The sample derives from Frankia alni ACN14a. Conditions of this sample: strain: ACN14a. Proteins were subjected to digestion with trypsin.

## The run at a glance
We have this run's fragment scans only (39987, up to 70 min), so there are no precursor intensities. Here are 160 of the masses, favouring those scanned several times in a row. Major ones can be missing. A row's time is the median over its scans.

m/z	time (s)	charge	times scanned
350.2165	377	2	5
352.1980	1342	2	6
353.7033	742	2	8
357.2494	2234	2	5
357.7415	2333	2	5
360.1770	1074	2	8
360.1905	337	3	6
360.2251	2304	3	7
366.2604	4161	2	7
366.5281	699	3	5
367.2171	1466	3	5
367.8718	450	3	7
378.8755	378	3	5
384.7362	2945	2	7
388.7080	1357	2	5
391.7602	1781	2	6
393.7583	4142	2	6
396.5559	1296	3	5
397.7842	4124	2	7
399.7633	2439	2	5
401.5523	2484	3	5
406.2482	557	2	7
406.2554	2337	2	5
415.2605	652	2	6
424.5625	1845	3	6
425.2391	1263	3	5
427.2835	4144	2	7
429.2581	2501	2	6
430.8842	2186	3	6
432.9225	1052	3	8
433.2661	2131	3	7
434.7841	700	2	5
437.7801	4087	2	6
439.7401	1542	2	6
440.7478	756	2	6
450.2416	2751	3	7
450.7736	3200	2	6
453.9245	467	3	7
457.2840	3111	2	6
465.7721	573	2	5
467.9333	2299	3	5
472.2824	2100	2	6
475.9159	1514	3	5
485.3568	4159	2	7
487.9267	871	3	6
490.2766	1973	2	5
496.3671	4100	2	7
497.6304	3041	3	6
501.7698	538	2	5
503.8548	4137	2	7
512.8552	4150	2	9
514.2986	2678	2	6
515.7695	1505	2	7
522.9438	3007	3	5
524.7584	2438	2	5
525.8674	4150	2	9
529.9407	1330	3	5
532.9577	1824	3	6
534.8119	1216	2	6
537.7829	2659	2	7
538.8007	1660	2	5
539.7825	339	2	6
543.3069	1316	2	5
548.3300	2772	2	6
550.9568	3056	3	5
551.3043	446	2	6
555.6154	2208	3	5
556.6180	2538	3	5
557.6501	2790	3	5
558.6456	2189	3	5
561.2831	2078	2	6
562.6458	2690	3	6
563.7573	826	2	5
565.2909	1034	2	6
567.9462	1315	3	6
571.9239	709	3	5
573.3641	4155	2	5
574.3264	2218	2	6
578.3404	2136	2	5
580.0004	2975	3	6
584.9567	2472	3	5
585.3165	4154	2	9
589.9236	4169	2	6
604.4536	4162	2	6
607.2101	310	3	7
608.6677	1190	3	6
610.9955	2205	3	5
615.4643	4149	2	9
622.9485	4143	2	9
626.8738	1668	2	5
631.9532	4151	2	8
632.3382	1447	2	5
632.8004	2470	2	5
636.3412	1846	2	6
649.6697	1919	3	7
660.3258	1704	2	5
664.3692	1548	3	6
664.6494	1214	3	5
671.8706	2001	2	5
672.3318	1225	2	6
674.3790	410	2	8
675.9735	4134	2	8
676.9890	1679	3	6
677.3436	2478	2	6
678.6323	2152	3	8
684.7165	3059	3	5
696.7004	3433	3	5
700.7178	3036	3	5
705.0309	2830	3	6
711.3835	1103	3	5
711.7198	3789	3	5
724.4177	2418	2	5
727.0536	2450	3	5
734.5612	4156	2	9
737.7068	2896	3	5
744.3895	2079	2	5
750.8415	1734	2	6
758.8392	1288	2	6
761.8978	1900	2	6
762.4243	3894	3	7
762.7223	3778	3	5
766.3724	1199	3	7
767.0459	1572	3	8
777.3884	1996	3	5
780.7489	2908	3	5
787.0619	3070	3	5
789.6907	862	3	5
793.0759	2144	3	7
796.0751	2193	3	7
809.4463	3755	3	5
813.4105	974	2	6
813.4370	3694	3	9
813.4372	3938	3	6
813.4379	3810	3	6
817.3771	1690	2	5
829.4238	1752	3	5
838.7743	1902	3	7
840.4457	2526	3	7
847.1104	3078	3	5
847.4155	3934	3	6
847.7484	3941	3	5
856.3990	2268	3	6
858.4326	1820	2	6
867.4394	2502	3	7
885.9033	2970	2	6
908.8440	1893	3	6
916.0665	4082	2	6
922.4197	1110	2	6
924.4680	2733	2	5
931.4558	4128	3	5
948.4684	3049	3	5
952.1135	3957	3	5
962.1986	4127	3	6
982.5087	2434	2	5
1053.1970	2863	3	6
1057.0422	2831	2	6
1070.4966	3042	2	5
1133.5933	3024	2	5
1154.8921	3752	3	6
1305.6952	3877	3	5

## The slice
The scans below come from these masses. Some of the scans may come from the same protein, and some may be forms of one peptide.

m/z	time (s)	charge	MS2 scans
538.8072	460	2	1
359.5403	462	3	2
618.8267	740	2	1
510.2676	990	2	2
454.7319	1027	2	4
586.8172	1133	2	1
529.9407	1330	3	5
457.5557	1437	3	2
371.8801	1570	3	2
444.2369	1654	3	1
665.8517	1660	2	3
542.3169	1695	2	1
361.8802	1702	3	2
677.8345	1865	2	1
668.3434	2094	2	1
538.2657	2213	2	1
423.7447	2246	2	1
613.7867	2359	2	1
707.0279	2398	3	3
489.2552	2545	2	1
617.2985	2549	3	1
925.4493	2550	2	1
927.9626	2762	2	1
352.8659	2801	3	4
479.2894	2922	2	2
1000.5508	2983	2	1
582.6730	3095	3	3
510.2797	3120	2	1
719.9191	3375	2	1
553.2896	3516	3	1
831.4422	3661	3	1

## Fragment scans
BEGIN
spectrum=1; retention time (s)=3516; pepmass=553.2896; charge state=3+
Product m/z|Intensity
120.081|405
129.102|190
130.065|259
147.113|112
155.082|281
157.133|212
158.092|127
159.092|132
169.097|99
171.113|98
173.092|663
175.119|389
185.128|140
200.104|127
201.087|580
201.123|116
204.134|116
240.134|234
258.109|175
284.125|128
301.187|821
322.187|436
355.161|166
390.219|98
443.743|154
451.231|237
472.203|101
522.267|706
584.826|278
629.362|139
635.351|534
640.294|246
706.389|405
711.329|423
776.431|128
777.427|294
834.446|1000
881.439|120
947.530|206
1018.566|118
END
Assignment: AEGVDPAAIGAALAEFR, high
From: UDP-N-acetylmuramoylalanine--D-glutamate ligase (murD, Q0RNP3)
Annotation: 834.446 y8+ | 522.267 y4+ | 173.092 a2+ | 201.087 b2+ | 635.351 y5+ | 322.187 y2+ | 711.329 b8+ | 706.389 y6+ | 120.081 F immonium | 175.119 y1+ | 777.427 y7+ | 584.826 y12-H2O++ | 640.294 b7+ | 451.231 y3+ | 240.134 PAA internal | 157.133 AI-CO internal | 947.530 y9+ | 258.109 b3+ | 355.161 DPAA internal | 185.128 AI internal | 284.125 DPA internal | 158.092 y1-NH3+ | 200.104 GAA internal | 881.439 b10+ | 1018.566 y10+ | 472.203 b5+ | 169.097 PA internal | 171.113 IG internal

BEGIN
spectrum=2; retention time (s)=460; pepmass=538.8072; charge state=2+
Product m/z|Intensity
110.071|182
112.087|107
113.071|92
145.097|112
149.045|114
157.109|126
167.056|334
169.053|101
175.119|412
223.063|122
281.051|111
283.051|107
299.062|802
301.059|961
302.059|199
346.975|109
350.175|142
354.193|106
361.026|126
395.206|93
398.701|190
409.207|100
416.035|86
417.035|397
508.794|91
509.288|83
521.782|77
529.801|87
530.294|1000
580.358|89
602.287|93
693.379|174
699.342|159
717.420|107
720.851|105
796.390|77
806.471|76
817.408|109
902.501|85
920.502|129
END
Assignment: RNLPVHGQR, high
From: Small ribosomal subunit protein uS13 (rpsM, Q0RRP6)
Annotation: 530.294 prec-NH3++ | 175.119 y1+ | 110.071 H immonium | 693.379 y6+ | 920.502 y8+ | 157.109 y1-H2O+ | 717.420 b6+ | 112.087 R-NH3 immonium | 580.358 b5+ | 529.801 prec-H2O++ | 902.501 b8+ | 806.471 y7+

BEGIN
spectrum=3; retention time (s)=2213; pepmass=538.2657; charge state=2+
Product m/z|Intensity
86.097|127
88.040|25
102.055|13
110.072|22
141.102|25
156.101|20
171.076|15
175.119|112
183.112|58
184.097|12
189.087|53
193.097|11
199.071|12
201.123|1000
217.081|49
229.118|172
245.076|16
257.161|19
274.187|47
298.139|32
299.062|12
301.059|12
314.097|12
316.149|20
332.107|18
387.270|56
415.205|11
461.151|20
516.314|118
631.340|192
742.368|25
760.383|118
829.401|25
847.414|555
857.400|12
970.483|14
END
Assignment: DLSEDEIVR, high
From: Small ribosomal subunit protein uS13 (rpsM, Q0RRP6)
Annotation: 201.123 a2+ | 847.414 y7+ | 631.340 y5+ | 229.118 b2+ | 86.097 L/I immonium | 760.383 y6+ | 516.314 y4+ | 175.119 y1+ | 387.270 y3+ | 189.087 SE-CO internal | 217.081 SE internal | 274.187 y2+ | 298.139 b3-H2O+ | 742.368 y6-H2O+ | 829.401 y7-H2O+ | 88.040 a1+ | 316.149 b3+ | 461.151 SEDE internal | 257.161 y2-NH3+ | 332.107 SED internal | 245.076 ED internal | 102.055 E immonium | 199.071 SE-H2O internal | 314.097 SED-H2O internal | 415.205 y7-H2O++

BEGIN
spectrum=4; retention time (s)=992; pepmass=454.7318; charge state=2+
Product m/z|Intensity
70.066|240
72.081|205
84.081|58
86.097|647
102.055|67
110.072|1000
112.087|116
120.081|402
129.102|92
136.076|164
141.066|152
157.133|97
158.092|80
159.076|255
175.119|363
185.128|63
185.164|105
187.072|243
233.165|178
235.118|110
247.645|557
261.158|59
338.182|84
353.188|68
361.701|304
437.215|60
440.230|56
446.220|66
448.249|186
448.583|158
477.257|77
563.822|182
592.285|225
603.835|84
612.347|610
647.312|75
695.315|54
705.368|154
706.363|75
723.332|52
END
Assignment: GELDRYR, fairly high
From: Branched-chain-amino-acid aminotransferase (ilvE, Q0RDJ5)
Annotation: 86.097 L/I immonium | 175.119 y1+ | 361.701 y5++ | 159.076 a2+ | 187.072 b2+ | 592.285 y4-NH3+ | 136.076 Y immonium | 705.368 y5-NH3+ | 112.087 R-NH3 immonium | 338.182 y2+ | 158.092 y1-NH3+ | 477.257 y3-NH3+ | 353.188 y5-NH3++ | 102.055 E immonium | 446.220 prec-NH3++

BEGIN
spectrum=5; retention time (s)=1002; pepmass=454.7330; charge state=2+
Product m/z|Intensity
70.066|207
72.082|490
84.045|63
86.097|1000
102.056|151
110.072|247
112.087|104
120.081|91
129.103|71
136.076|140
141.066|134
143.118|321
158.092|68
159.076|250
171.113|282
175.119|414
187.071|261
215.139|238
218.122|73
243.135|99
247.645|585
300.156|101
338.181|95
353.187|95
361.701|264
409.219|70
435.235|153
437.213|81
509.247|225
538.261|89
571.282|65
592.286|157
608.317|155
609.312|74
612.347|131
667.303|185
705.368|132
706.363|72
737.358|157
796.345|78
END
The same precursor as scan 4 and at about the same time. Shared peaks include scan 4's b2+, y1+, y2+ and y5++.
Assignment: GELDRYR, high
From: Branched-chain-amino-acid aminotransferase (ilvE, Q0RDJ5)
Annotation: 86.097 L/I immonium | 175.119 y1+ | 361.701 y5++ | 187.071 b2+ | 159.076 a2+ | 215.139 EL-CO internal | 592.286 y4-NH3+ | 102.056 E immonium | 136.076 Y immonium | 705.368 y5-NH3+ | 112.087 R-NH3 immonium | 300.156 b3+ | 243.135 EL internal | 338.181 y2+ | 353.187 y5-NH3++ | 609.312 y4+ | 158.092 y1-NH3+ | 571.282 b5+ | 84.045 E-H2O immonium

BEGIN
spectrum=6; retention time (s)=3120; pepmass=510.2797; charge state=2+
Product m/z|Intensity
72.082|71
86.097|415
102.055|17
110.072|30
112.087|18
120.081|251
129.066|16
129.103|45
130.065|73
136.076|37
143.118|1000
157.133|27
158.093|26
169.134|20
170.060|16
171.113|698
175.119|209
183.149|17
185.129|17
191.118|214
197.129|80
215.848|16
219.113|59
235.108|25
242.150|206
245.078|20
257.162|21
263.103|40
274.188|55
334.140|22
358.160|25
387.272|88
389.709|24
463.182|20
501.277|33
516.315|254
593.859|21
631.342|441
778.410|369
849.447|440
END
Assignment: GLAFDELVR, high
From: UDP-N-acetylmuramoylalanine--D-glutamate ligase (murD, Q0RNP3)
Annotation: 143.118 a2+ | 171.113 b2+ | 631.342 y5+ | 849.447 y7+ | 86.097 L/I immonium | 778.410 y6+ | 516.315 y4+ | 120.081 F immonium | 191.118 AF-CO internal | 175.119 y1+ | 242.150 b3+ | 387.272 y3+ | 72.082 V immonium | 219.113 AF internal | 274.188 y2+ | 263.103 FD internal | 501.277 prec-H2O++ | 157.133 LA-CO internal | 158.093 y1-NH3+ | 235.108 FD-CO internal | 358.160 DEL internal | 389.709 y6++ | 334.140 AFD internal | 257.162 y2-NH3+ | 245.078 DE internal | 463.182 AFDE internal | 112.087 R-NH3 immonium | 185.129 LA internal | 102.055 E immonium

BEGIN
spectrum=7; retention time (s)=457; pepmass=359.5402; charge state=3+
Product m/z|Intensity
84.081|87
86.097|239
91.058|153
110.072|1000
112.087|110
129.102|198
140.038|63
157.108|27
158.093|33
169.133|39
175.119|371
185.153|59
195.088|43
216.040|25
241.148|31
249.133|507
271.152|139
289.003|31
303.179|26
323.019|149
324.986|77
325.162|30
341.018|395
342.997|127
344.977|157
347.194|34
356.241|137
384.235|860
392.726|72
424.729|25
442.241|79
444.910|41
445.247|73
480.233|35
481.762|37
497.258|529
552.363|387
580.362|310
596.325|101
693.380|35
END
The same neutral mass as scan 2, in a different charge state and at about the same time. The peaks in common include that scan's b5+, y1+ and y6+.
Assignment: RNLPVHGQR, high
From: Small ribosomal subunit protein uS13 (rpsM, Q0RRP6)
Annotation: 110.072 H immonium | 384.235 b3+ | 497.258 y4+ | 249.133 y4++ | 552.363 a5+ | 175.119 y1+ | 580.362 b5+ | 86.097 L/I immonium | 271.152 b2+ | 356.241 a3+ | 112.087 R-NH3 immonium | 596.325 y5+ | 195.088 HG internal | 693.380 y6+ | 480.233 y4-NH3+ | 347.194 y6++ | 158.093 y1-NH3+ | 241.148 b4++ | 157.108 y1-H2O+ | 303.179 y2+

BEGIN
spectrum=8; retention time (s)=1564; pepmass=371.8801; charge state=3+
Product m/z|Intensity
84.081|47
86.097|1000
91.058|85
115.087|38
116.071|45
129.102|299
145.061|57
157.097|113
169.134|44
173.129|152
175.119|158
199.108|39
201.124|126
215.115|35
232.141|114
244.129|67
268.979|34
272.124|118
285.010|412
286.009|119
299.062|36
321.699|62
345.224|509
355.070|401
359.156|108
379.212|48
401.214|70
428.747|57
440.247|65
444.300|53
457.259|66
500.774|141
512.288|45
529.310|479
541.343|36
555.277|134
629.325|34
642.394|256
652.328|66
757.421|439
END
Assignment: LSGVDLPREK, high
From: Small ribosomal subunit protein uS13 (rpsM, Q0RRP6)
Annotation: 86.097 L/I immonium | 529.310 y4+ | 757.421 y6+ | 129.102 y1-H2O+ | 642.394 y5+ | 173.129 a2+ | 500.774 y9++ | 201.124 b2+ | 272.124 GVD internal | 157.097 GV internal | 359.156 SGVD internal | 244.129 SGV internal | 457.259 y8++ | 321.699 y5++ | 145.061 SG internal | 428.747 y7++ | 379.212 y6++ | 84.081 K-NH3 immonium | 512.288 y4-NH3+

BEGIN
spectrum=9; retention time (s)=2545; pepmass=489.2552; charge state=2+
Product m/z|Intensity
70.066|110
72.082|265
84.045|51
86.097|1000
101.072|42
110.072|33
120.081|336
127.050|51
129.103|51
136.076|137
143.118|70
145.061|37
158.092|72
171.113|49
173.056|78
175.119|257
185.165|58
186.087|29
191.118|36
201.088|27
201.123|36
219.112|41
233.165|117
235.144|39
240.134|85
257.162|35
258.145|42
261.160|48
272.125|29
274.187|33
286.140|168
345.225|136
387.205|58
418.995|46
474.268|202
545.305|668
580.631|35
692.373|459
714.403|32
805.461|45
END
Assignment: GDLFAEAVR, high
From: UDP-N-acetylmuramoylalanine--D-glutamate ligase (murD, Q0RNP3)
Annotation: 86.097 L/I immonium | 545.305 y5+ | 692.373 y6+ | 120.081 F immonium | 72.082 V immonium | 175.119 y1+ | 474.268 y4+ | 286.140 b3+ | 345.225 y3+ | 233.165 LF-CO internal | 173.056 b2+ | 158.092 y1-NH3+ | 143.118 AV-CO internal | 84.045 E-H2O immonium | 171.113 AV internal | 261.160 LF internal | 805.461 y7+ | 258.145 a3+ | 219.112 FA internal | 145.061 a2+ | 191.118 FA-CO internal | 257.162 y2-NH3+ | 274.187 y2+ | 272.125 AEA internal | 201.088 AE internal

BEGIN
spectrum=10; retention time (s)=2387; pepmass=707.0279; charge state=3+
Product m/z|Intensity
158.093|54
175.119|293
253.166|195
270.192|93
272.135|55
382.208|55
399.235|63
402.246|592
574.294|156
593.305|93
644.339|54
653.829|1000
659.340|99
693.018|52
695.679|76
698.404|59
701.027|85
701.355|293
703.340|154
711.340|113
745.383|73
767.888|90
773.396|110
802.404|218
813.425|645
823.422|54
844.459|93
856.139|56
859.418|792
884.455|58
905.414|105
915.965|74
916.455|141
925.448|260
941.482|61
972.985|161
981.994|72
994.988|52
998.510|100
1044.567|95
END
Assignment: LREWIDANYRVEGDLNR, high
From: Small ribosomal subunit protein uS13 (rpsM, Q0RRP6)
Annotation: 653.829 y11++ | 859.418 b14++ | 813.425 b6+ | 402.246 y3+ | 175.119 y1+ | 701.355 prec-NH3+++ | 925.448 y15++ | 802.404 y7+ | 253.166 b2-NH3+ | 972.985 b16++ | 574.294 y5+ | 703.340 y6+ | 711.340 y12++ | 773.396 b12++ | 998.510 b8+ | 659.340 b10++ | 270.192 b2+ | 767.888 y13++ | 701.027 prec-H2O+++ | 915.965 b15++ | 399.235 b3+ | 941.482 y8-NH3+ | 698.404 b5+ | 884.455 b7+ | 382.208 b3-NH3+ | 272.135 y2-NH3+ | 158.093 y1-NH3+ | 994.988 y16-NH3++

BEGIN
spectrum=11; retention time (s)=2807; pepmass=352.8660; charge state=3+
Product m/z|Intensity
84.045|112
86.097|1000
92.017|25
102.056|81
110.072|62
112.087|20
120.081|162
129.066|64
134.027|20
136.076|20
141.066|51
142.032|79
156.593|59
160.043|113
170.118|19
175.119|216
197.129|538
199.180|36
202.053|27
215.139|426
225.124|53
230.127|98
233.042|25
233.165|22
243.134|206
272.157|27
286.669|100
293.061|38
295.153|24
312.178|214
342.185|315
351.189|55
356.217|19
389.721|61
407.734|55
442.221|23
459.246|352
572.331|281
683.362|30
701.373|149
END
Assignment: ELLEIFHR, high
From: Branched-chain-amino-acid aminotransferase (ilvE, Q0RDJ5)
Annotation: 86.097 L/I immonium | 215.139 a2+ | 459.246 y3+ | 342.185 y5-H2O++ | 572.331 y4+ | 175.119 y1+ | 312.178 y2+ | 243.134 b2+ | 120.081 F immonium | 701.373 y5+ | 84.045 E-H2O immonium | 286.669 y4++ | 230.127 y3++ | 102.056 a1+ | 110.072 H immonium | 156.593 y2++ | 351.189 y5++ | 407.734 y6++ | 225.124 b2-H2O+ | 683.362 y5-H2O+ | 272.157 y6+++ | 295.153 y2-NH3+ | 442.221 y3-NH3+ | 112.087 R-NH3 immonium | 356.217 b3+

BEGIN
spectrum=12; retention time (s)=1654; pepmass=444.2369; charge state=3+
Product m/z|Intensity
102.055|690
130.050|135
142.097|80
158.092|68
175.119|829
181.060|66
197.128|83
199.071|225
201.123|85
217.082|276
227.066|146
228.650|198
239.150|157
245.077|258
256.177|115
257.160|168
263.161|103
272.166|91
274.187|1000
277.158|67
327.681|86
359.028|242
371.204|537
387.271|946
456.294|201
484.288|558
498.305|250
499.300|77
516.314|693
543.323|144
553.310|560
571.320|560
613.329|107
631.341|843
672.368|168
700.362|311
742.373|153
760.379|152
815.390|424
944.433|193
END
Relative to scan 3, this peptide measures about 255.17 Da heavier. Shared peaks include that scan's y1+, y2+, y3+, y4+, y5+ and y6+. Shifted by that mass: scan 3's b2+ to 484.288 (b4+ here), b3+ to 571.320 (b5+ here).
Assignment: VRDLSEDEIVR, high
From: Small ribosomal subunit protein uS13 (rpsM, Q0RRP6)
Annotation: 274.187 y2+ | 387.271 y3+ | 631.341 y5+ | 175.119 y1+ | 516.314 y4+ | 102.055 E immonium | 553.310 b5-H2O+ | 571.320 b5+ | 484.288 b4+ | 371.204 b3+ | 815.390 b7+ | 700.362 b6+ | 217.082 SE internal | 245.077 ED internal | 498.305 y4-H2O+ | 199.071 SE-H2O internal | 456.294 a4+ | 944.433 b8+ | 672.368 a6+ | 257.160 y2-NH3+ | 239.150 b2-NH3+ | 742.373 y6-H2O+ | 760.379 y6+ | 227.066 ED-H2O internal | 543.323 a5+ | 256.177 b2+ | 613.329 y5-H2O+ | 201.123 LS internal | 158.092 y1-NH3+ | 277.158 b5-H2O++

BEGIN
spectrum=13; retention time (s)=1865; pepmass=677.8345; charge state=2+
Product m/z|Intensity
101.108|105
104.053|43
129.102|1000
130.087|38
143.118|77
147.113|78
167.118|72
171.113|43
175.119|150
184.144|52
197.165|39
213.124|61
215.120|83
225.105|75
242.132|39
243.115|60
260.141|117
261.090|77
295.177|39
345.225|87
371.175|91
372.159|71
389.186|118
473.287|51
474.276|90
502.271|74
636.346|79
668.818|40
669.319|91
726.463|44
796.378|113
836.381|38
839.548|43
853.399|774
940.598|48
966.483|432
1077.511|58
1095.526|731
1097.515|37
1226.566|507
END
Assignment: KMEIGC(cam)YQGLR, high
From: Small ribosomal subunit protein uS13 (rpsM, Q0RRP6)
Annotation: 853.399 y7+ | 1095.526 y9+ | 1226.566 y10+ | 966.483 y8+ | 175.119 y1+ | 389.186 b3+ | 260.141 b2+ | 796.378 y6+ | 101.108 a1+ | 669.319 prec-NH3++ | 371.175 b3-H2O+ | 474.276 a4+ | 345.225 y3+ | 636.346 y5+ | 261.090 ME internal | 143.118 IG-CO internal | 502.271 b4+ | 372.159 b3-NH3+ | 243.115 b2-NH3+ | 1077.511 y9-H2O+ | 473.287 y4+ | 104.053 M immonium | 171.113 IG internal | 242.132 b2-H2O+

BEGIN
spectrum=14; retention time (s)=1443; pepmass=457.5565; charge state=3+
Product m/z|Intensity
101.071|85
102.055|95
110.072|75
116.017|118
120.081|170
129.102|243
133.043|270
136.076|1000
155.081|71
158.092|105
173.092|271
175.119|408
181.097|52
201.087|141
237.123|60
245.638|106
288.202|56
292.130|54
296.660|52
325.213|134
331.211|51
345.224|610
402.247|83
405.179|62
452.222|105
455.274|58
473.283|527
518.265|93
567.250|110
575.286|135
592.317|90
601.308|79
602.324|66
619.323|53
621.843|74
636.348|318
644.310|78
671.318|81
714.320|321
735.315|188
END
Compared with scan 13, the neutral mass is about 15.99 Da heavier. The peaks in common include scan 13's y1+, y3+, y4+ and y5+. Shifted by that mass: that scan's b3+ to 405.179, b4+ to 518.265.
Assignment: KM(ox)EIGC(cam)YQGLR, high
From: Small ribosomal subunit protein uS13 (rpsM, Q0RRP6)
Annotation: 136.076 Y immonium | 345.224 y3+ | 473.283 y4+ | 175.119 y1+ | 636.348 y5+ | 133.043 C(cam) immonium | 735.315 b6+ | 575.286 b5+ | 158.092 y1-NH3+ | 102.055 E immonium | 518.265 b4+ | 101.071 Q immonium | 671.318 b6-CH4SO+ | 405.179 b3+ | 455.274 y4-H2O+ | 288.202 y2+ | 292.130 YQ internal | 619.323 y5-NH3+

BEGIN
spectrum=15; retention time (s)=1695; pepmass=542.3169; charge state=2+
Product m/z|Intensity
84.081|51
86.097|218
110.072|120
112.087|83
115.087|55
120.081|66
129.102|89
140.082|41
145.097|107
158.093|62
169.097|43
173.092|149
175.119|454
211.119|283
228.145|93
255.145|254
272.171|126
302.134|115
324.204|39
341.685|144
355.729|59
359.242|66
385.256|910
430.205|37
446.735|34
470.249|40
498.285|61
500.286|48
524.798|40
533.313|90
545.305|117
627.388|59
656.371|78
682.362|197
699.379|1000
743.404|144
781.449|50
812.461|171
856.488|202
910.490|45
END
Assignment: ARLSGVDLPR, high
From: Small ribosomal subunit protein uS13 (rpsM, Q0RRP6)
Annotation: 699.379 b7+ | 385.256 y3+ | 175.119 y1+ | 211.119 b2-NH3+ | 255.145 y2-NH3+ | 86.097 L/I immonium | 856.488 y8+ | 812.461 b8+ | 743.404 y7+ | 272.171 y2+ | 228.145 b2+ | 533.313 prec-H2O++ | 112.087 R-NH3 immonium | 656.371 y6+ | 158.093 y1-NH3+ | 498.285 y9-NH3++ | 500.286 y4+ | 324.204 b3-NH3+

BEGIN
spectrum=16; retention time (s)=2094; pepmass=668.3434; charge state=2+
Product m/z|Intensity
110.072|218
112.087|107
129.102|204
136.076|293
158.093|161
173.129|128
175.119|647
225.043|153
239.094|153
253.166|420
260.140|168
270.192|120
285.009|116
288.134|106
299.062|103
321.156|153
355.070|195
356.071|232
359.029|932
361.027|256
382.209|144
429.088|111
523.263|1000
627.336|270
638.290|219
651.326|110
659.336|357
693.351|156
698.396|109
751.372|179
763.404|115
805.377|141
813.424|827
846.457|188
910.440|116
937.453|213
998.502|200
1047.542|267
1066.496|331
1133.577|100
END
Relative to scan 10, this peptide measures about 783.39 Da lighter. Shared peaks include that scan's b2+, b5+, b6+, b8+ and y1+.
Assignment: LREWIDANYR, high
From: Small ribosomal subunit protein uS13 (rpsM, Q0RRP6)
Annotation: 523.263 y4+ | 813.424 b6+ | 175.119 y1+ | 253.166 b2-NH3+ | 659.336 prec-H2O++ | 1066.496 y8+ | 136.076 Y immonium | 638.290 y5+ | 937.453 y7+ | 998.502 b8+ | 751.372 y6+ | 158.093 y1-NH3+ | 321.156 y2-NH3+ | 382.209 b3-NH3+ | 270.192 b2+ | 698.396 b5+ | 112.087 R-NH3 immonium

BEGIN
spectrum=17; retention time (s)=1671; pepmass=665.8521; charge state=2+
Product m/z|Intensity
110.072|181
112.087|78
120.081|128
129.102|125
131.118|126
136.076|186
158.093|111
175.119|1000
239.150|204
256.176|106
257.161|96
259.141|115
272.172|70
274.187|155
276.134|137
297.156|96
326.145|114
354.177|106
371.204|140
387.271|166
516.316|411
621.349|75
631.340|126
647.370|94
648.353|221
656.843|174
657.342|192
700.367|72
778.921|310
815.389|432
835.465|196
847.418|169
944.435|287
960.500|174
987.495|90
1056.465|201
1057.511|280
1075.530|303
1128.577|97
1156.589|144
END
The same neutral mass as scan 12, in a different charge state and at about the same time. Shared peaks include that scan's b6+, b7+, b8+, y1+, y2+, y3+, y4+ and y5+.
Assignment: VRDLSEDEIVR, high
From: Small ribosomal subunit protein uS13 (rpsM, Q0RRP6)
Annotation: 175.119 y1+ | 815.389 b7+ | 516.316 y4+ | 1075.530 y9+ | 944.435 b8+ | 1057.511 b9+ | 239.150 b2-NH3+ | 657.342 prec-NH3++ | 960.500 y8+ | 656.843 prec-H2O++ | 847.418 y7+ | 387.271 y3+ | 274.187 y2+ | 1156.589 b10+ | 371.204 b3+ | 631.340 y5+ | 158.093 y1-NH3+ | 256.176 b2+ | 354.177 b3-NH3+ | 257.161 y2-NH3+ | 112.087 R-NH3 immonium | 700.367 b6+

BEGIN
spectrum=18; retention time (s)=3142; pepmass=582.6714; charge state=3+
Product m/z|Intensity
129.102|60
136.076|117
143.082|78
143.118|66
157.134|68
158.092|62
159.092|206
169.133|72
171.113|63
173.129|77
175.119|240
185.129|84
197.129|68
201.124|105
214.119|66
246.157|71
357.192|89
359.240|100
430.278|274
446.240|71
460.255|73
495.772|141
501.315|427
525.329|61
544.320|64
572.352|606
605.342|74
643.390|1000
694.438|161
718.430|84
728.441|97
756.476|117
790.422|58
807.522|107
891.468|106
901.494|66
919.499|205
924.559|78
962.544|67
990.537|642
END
Assignment: VTGPHLISNALAAAALAR, high
From: UDP-N-acetylmuramoylalanine--D-glutamate ligase (murD, Q0RNP3)
Annotation: 643.390 y7+ | 990.537 b10+ | 572.352 y6+ | 501.315 y5+ | 430.278 y4+ | 175.119 y1+ | 919.499 b9+ | 495.772 b10++ | 756.476 y8+ | 201.124 b2+ | 359.240 y3+ | 718.430 b7+ | 185.129 AL internal | 143.082 AA internal | 173.129 a2+ | 605.342 b6+ | 460.255 b9++ | 246.157 y2+ | 157.134 AL-CO internal | 962.544 a10+ | 214.119 AAA internal | 901.494 b9-H2O+ | 158.092 y1-NH3+

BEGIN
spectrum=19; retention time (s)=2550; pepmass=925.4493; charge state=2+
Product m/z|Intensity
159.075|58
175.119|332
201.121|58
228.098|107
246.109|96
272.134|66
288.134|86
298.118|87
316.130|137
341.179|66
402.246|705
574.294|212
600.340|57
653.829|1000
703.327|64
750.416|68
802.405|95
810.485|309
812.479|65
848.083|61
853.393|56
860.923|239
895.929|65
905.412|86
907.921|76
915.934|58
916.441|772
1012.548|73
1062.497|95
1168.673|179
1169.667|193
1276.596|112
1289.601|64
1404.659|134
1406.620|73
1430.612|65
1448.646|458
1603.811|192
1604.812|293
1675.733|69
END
Compared with scan 10, this peptide measures about 269.18 Da lighter. Recurring here: that scan's y1+, y3+, y5+, y7+ and y11++.
Assignment: EWIDANYRVEGDLNR, high
From: Small ribosomal subunit protein uS13 (rpsM, Q0RRP6)
Annotation: 653.829 y11++ | 916.441 prec-H2O++ | 402.246 y3+ | 1448.646 b12+ | 175.119 y1+ | 860.923 y14++ | 574.294 y5+ | 316.130 b2+ | 1404.659 y12-NH3+ | 1276.596 b10+ | 802.405 y7+ | 298.118 b2-H2O+ | 288.134 a2+ | 272.134 y2-NH3+

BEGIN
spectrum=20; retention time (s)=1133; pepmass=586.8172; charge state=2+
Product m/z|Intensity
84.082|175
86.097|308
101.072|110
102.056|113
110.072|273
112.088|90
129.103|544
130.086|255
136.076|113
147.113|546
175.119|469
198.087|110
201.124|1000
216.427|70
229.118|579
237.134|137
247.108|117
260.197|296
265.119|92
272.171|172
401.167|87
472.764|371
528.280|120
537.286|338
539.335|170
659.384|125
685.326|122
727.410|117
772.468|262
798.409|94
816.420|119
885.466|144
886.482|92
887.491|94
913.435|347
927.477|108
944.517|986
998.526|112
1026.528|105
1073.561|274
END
Assignment: VEGDLNREIK, high
From: Small ribosomal subunit protein uS13 (rpsM, Q0RRP6)
Annotation: 201.124 a2+ | 944.517 y8+ | 229.118 b2+ | 147.113 y1+ | 129.103 y1-H2O+ | 472.764 y8++ | 913.435 b8+ | 537.286 y9++ | 86.097 L/I immonium | 260.197 y2+ | 1073.561 y9+ | 772.468 y6+ | 130.086 y1-NH3+ | 84.082 K-NH3 immonium | 659.384 y5+ | 528.280 y9-H2O++ | 102.056 E immonium | 998.526 a9+ | 1026.528 b9+ | 887.491 y7+ | 112.088 R-NH3 immonium | 401.167 b4+

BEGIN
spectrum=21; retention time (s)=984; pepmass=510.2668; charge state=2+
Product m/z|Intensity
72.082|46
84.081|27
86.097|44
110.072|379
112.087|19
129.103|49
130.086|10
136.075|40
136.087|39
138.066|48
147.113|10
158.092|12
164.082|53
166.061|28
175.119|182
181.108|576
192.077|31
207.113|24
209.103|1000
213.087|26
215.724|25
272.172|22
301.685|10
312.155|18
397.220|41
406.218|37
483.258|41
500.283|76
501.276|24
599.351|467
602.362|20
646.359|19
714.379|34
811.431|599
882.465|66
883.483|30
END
Assignment: HAPDVPVER, high
From: UDP-N-acetylmuramoylalanine--D-glutamate ligase (murD, Q0RNP3)
Annotation: 209.103 b2+ | 811.431 y7+ | 181.108 a2+ | 599.351 y5+ | 110.072 H immonium | 175.119 y1+ | 500.283 y4+ | 882.465 y8+ | 72.082 V immonium | 483.258 y4-NH3+ | 406.218 y7++ | 714.379 y6+ | 213.087 PD internal | 112.087 R-NH3 immonium | 312.155 PDV internal | 158.092 y1-NH3+

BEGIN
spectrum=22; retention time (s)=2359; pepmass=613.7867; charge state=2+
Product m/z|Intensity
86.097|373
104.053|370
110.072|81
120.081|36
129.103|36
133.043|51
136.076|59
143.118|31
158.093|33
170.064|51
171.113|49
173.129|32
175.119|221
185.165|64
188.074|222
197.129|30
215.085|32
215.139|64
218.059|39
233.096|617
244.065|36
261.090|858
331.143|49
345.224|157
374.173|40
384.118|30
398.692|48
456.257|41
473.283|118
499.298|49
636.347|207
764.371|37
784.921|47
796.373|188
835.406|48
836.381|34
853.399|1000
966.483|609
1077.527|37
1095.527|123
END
Compared with scan 13, the neutral mass is about 128.10 Da lighter. Shared peaks include that scan's y1+, y3+, y4+, y5+, y6+, y7+, y8+ and y9+. Moved by the same mass: that scan's b3+ to 261.090 (b2+ here), b4+ to 374.173 (b3+ here).
Assignment: MEIGC(cam)YQGLR, high
From: Small ribosomal subunit protein uS13 (rpsM, Q0RRP6)
Annotation: 853.399 y7+ | 261.090 b2+ | 233.096 a2+ | 966.483 y8+ | 86.097 L/I immonium | 104.053 M immonium | 175.119 y1+ | 636.347 y5+ | 796.373 y6+ | 345.224 y3+ | 1095.527 y9+ | 473.283 y4+ | 136.076 Y immonium | 133.043 C(cam) immonium | 331.143 IGC(cam) internal | 171.113 IG internal | 398.692 y6++ | 456.257 y4-NH3+ | 374.173 b3+ | 218.059 GC(cam) internal | 158.093 y1-NH3+ | 143.118 IG-CO internal

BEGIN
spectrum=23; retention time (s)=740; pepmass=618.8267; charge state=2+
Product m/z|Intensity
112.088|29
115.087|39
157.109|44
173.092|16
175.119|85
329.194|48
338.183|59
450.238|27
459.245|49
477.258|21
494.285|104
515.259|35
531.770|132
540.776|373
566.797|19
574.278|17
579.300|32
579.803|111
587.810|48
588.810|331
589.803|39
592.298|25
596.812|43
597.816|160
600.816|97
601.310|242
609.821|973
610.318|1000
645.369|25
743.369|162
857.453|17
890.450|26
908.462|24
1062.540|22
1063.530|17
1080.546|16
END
Relative to scan 5, this peptide measures about 328.19 Da heavier. Recurring here: that scan's y1+ and y2+. Shifted by that mass: that scan's b2+ to 515.259 (b5+ here).
Assignment: ATRGELDRYR, high
From: Branched-chain-amino-acid aminotransferase (ilvE, Q0RDJ5)
Annotation: 610.318 prec-NH3++ | 609.821 prec-H2O++ | 743.369 b7+ | 531.770 b9++ | 494.285 y3+ | 175.119 y1+ | 338.183 y2+ | 329.194 b3+ | 157.109 y1-H2O+ | 515.259 b5+ | 112.088 R-NH3 immonium | 450.238 b8++ | 890.450 y7-H2O+ | 908.462 y7+ | 1062.540 b9+ | 477.258 y3-NH3+ | 173.092 b2+

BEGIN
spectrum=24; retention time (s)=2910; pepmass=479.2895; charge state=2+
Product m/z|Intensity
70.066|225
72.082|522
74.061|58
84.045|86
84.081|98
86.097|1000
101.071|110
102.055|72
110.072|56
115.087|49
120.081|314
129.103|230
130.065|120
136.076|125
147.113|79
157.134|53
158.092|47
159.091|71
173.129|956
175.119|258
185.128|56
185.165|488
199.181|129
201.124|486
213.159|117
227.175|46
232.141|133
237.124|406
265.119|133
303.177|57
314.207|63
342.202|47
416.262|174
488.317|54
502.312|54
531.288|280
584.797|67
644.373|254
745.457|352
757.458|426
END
Assignment: TVLLDLAGR, high
From: Type I-B CRISPR-associated protein Cas7/Cst2/DevR (FRAAL5580, Q0RE98)
Annotation: 86.097 L/I immonium | 173.129 a2+ | 72.082 V immonium | 185.165 VL-CO internal | 201.124 b2+ | 757.458 y7+ | 531.288 y5+ | 175.119 y1+ | 644.373 y6+ | 416.262 y4+ | 232.141 y2+ | 199.181 LL-CO internal | 213.159 VL internal | 314.207 b3+ | 74.061 a1+ | 303.177 y3+ | 185.128 LA internal | 157.134 LA-CO internal | 158.092 y1-NH3+ | 342.202 LLD internal | 227.175 LL internal

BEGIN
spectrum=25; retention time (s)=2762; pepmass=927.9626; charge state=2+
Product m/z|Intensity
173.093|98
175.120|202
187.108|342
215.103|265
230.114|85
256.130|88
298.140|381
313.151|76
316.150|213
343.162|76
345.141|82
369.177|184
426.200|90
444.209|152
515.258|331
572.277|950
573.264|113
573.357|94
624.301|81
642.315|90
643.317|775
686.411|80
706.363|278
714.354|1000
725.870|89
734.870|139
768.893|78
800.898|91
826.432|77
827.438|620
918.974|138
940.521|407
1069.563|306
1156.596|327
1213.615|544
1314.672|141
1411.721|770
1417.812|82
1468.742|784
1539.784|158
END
Assignment: DVTAGPTGSELLAAGPGGER, high
From: UDP-N-acetylmuramoyl-L-alanyl-D-glutamate--2,6-diaminopimelate ligase (murE, Q0RNP6)
Annotation: 714.354 y8+ | 572.277 y6+ | 1468.742 y16+ | 643.317 y7+ | 1411.721 y15+ | 827.438 y9+ | 1213.615 y13+ | 940.521 y10+ | 298.140 b3-H2O+ | 187.108 a2+ | 515.258 y5+ | 1156.596 y12+ | 1069.563 y11+ | 706.363 y15++ | 215.103 b2+ | 316.150 b3+ | 175.120 y1+ | 369.177 b4-H2O+ | 1539.784 y17+ | 444.209 b5+ | 1314.672 y14+ | 734.870 y16++ | 173.093 TA internal | 426.200 b5-H2O+ | 642.315 b7+ | 725.870 y16-H2O++ | 256.130 GPT internal | 230.114 TAG internal | 624.301 b7-H2O+ | 343.162 PTGS internal | 313.151 GPTG internal

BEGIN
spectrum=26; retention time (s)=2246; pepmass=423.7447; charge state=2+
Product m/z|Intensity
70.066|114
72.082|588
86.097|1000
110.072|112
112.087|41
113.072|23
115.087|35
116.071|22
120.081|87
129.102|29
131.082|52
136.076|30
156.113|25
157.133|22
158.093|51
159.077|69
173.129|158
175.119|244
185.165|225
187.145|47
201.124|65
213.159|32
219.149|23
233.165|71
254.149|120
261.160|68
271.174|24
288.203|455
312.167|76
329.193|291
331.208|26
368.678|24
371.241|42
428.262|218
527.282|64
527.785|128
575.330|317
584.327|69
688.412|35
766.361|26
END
Assignment: ASLFVPGR, high
From: UDP-N-acetylmuramoyl-L-alanyl-D-glutamate--2,6-diaminopimelate ligase (murE, Q0RNP6)
Annotation: 86.097 L/I immonium | 72.082 V immonium | 575.330 y5+ | 329.193 y3+ | 175.119 y1+ | 428.262 y4+ | 173.129 SL-CO internal | 254.149 b3-H2O+ | 70.066 P immonium | 120.081 F immonium | 312.167 y3-NH3+ | 233.165 LF-CO internal | 159.077 b2+ | 261.160 LF internal | 201.124 SL internal | 131.082 a2+ | 158.093 y1-NH3+ | 112.087 R-NH3 immonium | 688.412 y6+

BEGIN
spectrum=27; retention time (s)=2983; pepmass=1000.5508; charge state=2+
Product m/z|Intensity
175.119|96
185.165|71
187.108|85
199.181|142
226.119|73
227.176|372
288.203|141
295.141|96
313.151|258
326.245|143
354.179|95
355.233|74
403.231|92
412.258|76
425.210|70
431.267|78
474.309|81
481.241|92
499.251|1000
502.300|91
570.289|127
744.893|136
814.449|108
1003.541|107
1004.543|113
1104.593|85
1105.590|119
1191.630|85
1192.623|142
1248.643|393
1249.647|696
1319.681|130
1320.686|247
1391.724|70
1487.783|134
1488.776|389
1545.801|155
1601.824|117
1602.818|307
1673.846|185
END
Assignment: LLVAGGPAAGSTGTVEEVTLR with an M+2 precursor, high
From: Uncharacterized protein (FRAAL5535, Q0REE2)
Annotation: 1249.647 y12+ M+1 | 1248.643 y12+ | 1488.776 y15+ M+1 | 227.176 b2+ | 1602.818 y17+ M+1 | 1320.686 y13+ M+1 | 326.245 b3+ | 199.181 a2+ | 1192.623 y11+ M+1 | 288.203 y2+ | 1487.783 y15+ | 1319.681 y13+ | 1105.590 y10+ M+1 | 1601.824 y17+ | 1004.543 y9+ M+1 | 1003.541 y9+ | 175.119 y1+ | 1104.593 y10+ | 1191.630 y11+ | 226.119 GPA internal

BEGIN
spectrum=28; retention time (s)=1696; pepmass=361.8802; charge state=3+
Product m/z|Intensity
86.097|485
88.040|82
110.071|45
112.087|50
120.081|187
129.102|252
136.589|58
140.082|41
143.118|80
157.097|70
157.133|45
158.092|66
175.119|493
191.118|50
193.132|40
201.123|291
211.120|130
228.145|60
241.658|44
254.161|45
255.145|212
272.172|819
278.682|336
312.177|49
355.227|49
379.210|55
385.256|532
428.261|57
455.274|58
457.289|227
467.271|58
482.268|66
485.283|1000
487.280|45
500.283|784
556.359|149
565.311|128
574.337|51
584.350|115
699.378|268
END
Same neutral mass as scan 15, at another charge and at about the same time. The peaks in common include that scan's b2+, b7+, y1+, y2+, y3+ and y4+.
Assignment: ARLSGVDLPR, high
From: Small ribosomal subunit protein uS13 (rpsM, Q0RRP6)
Annotation: 485.283 b5+ | 272.172 y2+ | 500.283 y4+ | 385.256 y3+ | 175.119 y1+ | 86.097 L/I immonium | 201.123 LS internal | 699.378 b7+ | 129.102 GV-CO internal | 457.289 a5+ | 255.145 y2-NH3+ | 556.359 a6+ | 211.120 b2-NH3+ | 584.350 b6+ | 88.040 D immonium | 157.097 GV internal | 158.092 y1-NH3+ | 482.268 y4-H2O+ | 228.145 b2+ | 467.271 b5-H2O+ | 136.589 y2++ | 428.261 b4+ | 112.087 R-NH3 immonium | 254.161 y2-H2O+ | 193.132 y3++

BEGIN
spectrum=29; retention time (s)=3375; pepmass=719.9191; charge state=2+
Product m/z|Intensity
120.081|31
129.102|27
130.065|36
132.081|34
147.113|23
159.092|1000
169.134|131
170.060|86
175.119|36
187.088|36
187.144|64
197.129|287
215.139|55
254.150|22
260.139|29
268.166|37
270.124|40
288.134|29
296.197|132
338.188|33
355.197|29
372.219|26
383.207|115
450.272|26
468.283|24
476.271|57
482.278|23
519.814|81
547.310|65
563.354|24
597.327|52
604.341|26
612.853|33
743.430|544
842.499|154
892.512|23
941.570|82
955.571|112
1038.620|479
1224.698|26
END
Assignment: ITWPVVPVASLEK, high
From: Polyketide cyclase (FRAAL1650, Q0RQ71)
Annotation: 159.092 W immonium | 743.430 y7+ | 1038.620 y10+ | 197.129 b2-H2O+ | 842.499 y8+ | 296.197 PVV internal | 383.207 b3-H2O+ | 941.570 y9+ | 519.814 y10++ | 547.310 y5+ | 187.144 a2+ | 476.271 y4+ | 215.139 b2+ | 597.327 PVASLE internal | 270.124 TW-H2O internal | 268.166 PVA internal | 612.853 y11++ | 355.197 PVAS internal | 288.134 TW internal | 260.139 TW-CO internal | 129.102 y1-H2O+ | 604.341 y11-NH3++ | 1224.698 y11+ | 372.219 y7++ | 563.354 PVVPVA internal | 468.283 PVASL internal | 147.113 y1+ | 482.278 WPVV internal

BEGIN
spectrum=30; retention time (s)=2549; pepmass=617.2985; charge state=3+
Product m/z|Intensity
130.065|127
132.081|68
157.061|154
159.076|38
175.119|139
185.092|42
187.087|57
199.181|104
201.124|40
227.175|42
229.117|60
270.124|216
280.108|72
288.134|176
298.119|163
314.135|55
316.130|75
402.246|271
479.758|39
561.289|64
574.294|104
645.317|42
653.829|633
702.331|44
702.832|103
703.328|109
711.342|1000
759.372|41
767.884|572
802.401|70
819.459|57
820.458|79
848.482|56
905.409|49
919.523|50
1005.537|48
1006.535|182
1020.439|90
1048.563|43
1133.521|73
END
The same neutral mass as scan 19, at another charge and at about the same time. The peaks in common include scan 19's b2+, y1+, y3+, y5+, y7+ and y11++.
Assignment: EWIDANYRVEGDLNR, high
From: Small ribosomal subunit protein uS13 (rpsM, Q0RRP6)
Annotation: 711.342 y12++ | 653.829 y11++ | 767.884 y13++ | 402.246 y3+ | 288.134 a2+ | 298.119 b2-H2O+ | 175.119 y1+ | 703.328 y12-NH3++ M+1 | 574.294 y5+ | 702.832 y12-NH3++ | 316.130 b2+ | 802.401 y7+ | 561.289 y9++ | 229.117 ID internal | 702.331 y12-H2O++ | 645.317 y11-NH3++ | 759.372 y13-NH3++ | 201.124 ID-CO internal | 479.758 y8++

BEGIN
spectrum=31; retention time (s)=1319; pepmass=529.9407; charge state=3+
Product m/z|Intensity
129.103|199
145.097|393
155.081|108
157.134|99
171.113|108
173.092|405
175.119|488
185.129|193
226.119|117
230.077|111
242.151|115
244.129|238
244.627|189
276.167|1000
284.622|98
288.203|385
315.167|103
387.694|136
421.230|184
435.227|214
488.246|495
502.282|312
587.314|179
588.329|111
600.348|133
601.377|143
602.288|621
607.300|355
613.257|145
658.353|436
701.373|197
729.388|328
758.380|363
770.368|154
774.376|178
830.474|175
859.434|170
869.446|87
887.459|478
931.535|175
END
Assignment: SRETLAATGVNPDTR, high
From: Small ribosomal subunit protein uS13 (rpsM, Q0RRP6)
Annotation: 276.167 y2+ | 602.288 y5+ | 488.246 y4+ | 175.119 y1+ | 887.459 b9+ | 658.353 b6+ | 173.092 AT internal | 145.097 AT-CO internal | 758.380 y7+ | 729.388 b7+ | 244.129 AAT internal | 435.227 b9-H2O++ | 185.129 LA internal | 244.627 y4++ | 587.314 b5+ | 859.434 y8+ | 226.119 AAT-H2O internal | 155.081 AT-H2O internal | 157.134 LA-CO internal | 869.446 b9-H2O+

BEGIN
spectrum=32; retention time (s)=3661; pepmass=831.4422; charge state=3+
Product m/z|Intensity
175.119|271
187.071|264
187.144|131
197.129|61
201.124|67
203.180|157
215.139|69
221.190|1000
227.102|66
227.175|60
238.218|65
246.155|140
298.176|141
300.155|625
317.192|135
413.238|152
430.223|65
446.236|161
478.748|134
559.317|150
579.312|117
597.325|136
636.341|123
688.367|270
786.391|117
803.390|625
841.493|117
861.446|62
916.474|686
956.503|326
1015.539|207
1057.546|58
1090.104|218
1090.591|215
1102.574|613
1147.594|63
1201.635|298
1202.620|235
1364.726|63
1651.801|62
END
Assignment: DALITTLIADTYVSVIDELEAAR, high
From: TetR-family transcriptional regulator (FRAAL3443, Q0RK72)
Annotation: 916.474 y8+ | 300.155 b3+ | 803.390 y7+ | 1102.574 y10+ | 1201.635 y11+ | 175.119 y1+ | 688.367 y6+ | 187.071 b2+ | 1015.539 y9+ | 446.236 y4+ | 413.238 b4+ | 559.317 y5+ | 246.155 y2+ | 597.325 b6-H2O+ | 317.192 y3+ | 187.144 IT-CO internal | 841.493 b8+ | 215.139 IT internal | 1651.801 y15+ | 197.129 IT-H2O internal | 227.175 LI internal

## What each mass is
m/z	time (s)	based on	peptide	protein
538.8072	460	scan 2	RNLPVHGQR	rpsM
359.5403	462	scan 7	RNLPVHGQR	rpsM
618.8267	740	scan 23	ATRGELDRYR	ilvE
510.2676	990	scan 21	HAPDVPVER	murD
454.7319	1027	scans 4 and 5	GELDRYR	ilvE
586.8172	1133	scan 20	VEGDLNREIK	rpsM
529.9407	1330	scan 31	SRETLAATGVNPDTR	rpsM
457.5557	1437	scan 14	KM(ox)EIGC(cam)YQGLR	rpsM
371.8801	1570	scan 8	LSGVDLPREK	rpsM
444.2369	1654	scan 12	VRDLSEDEIVR	rpsM
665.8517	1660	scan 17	VRDLSEDEIVR	rpsM
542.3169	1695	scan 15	ARLSGVDLPR	rpsM
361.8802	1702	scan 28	ARLSGVDLPR	rpsM
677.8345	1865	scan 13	KMEIGC(cam)YQGLR	rpsM
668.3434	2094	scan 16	LREWIDANYR	rpsM
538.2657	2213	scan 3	DLSEDEIVR	rpsM
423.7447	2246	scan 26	ASLFVPGR	murE
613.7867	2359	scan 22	MEIGC(cam)YQGLR	rpsM
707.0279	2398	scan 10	LREWIDANYRVEGDLNR	rpsM
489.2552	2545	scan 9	GDLFAEAVR	murD
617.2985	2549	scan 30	EWIDANYRVEGDLNR	rpsM
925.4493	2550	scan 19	EWIDANYRVEGDLNR	rpsM
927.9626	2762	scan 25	DVTAGPTGSELLAAGPGGER	murE
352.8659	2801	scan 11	ELLEIFHR	ilvE
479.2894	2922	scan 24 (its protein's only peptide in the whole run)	TVLLDLAGR	Type I-B CRISPR-associated protein Cas7/Cst2/DevR (Q0RE98) (rests on one peptide)
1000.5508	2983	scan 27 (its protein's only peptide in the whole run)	LLVAGGPAAGSTGTVEEVTLR with an M+2 precursor	Uncharacterized protein (Q0REE2) (rests on one peptide)
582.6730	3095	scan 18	VTGPHLISNALAAAALAR	murD
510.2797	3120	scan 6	GLAFDELVR	murD
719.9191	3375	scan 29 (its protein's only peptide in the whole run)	ITWPVVPVASLEK	Polyketide cyclase (Q0RQ71) (rests on one peptide)
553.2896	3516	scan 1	AEGVDPAAIGAALAEFR	murD
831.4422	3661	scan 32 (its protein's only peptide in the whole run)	DALITTLIADTYVSVIDELEAAR	TetR-family transcriptional regulator (Q0RK72) (rests on one peptide)

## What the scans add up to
- Scans 1, 6, 9, 18 and 21: 5 peptides of UDP-N-acetylmuramoylalanine--D-glutamate ligase (murD, Q0RNP3). These scans cover residues 284-318, 367-375, 401-409 and 449-457 of its 461 residues.
- Scans 2, 3, 7, 8, 10, 12, 13, 14, 15, 16, 17, 19, 20, 22, 28, 30 and 31: 12 peptides of Small ribosomal subunit protein uS13 (rpsM, Q0RRP6). These scans cover residues 2-13, 30-75, 81-91 and 94-102 of its 126 residues.
- Scans 4, 5, 11 and 23: 3 peptides of Branched-chain-amino-acid aminotransferase (ilvE, Q0RDJ5). These scans cover residues 273-290 of its 298 residues.
- Scans 25 and 26: 2 peptides of UDP-N-acetylmuramoyl-L-alanyl-D-glutamate--2,6-diaminopimelate ligase (murE, Q0RNP6). These scans cover residues 207-214 and 252-271 of its 476 residues.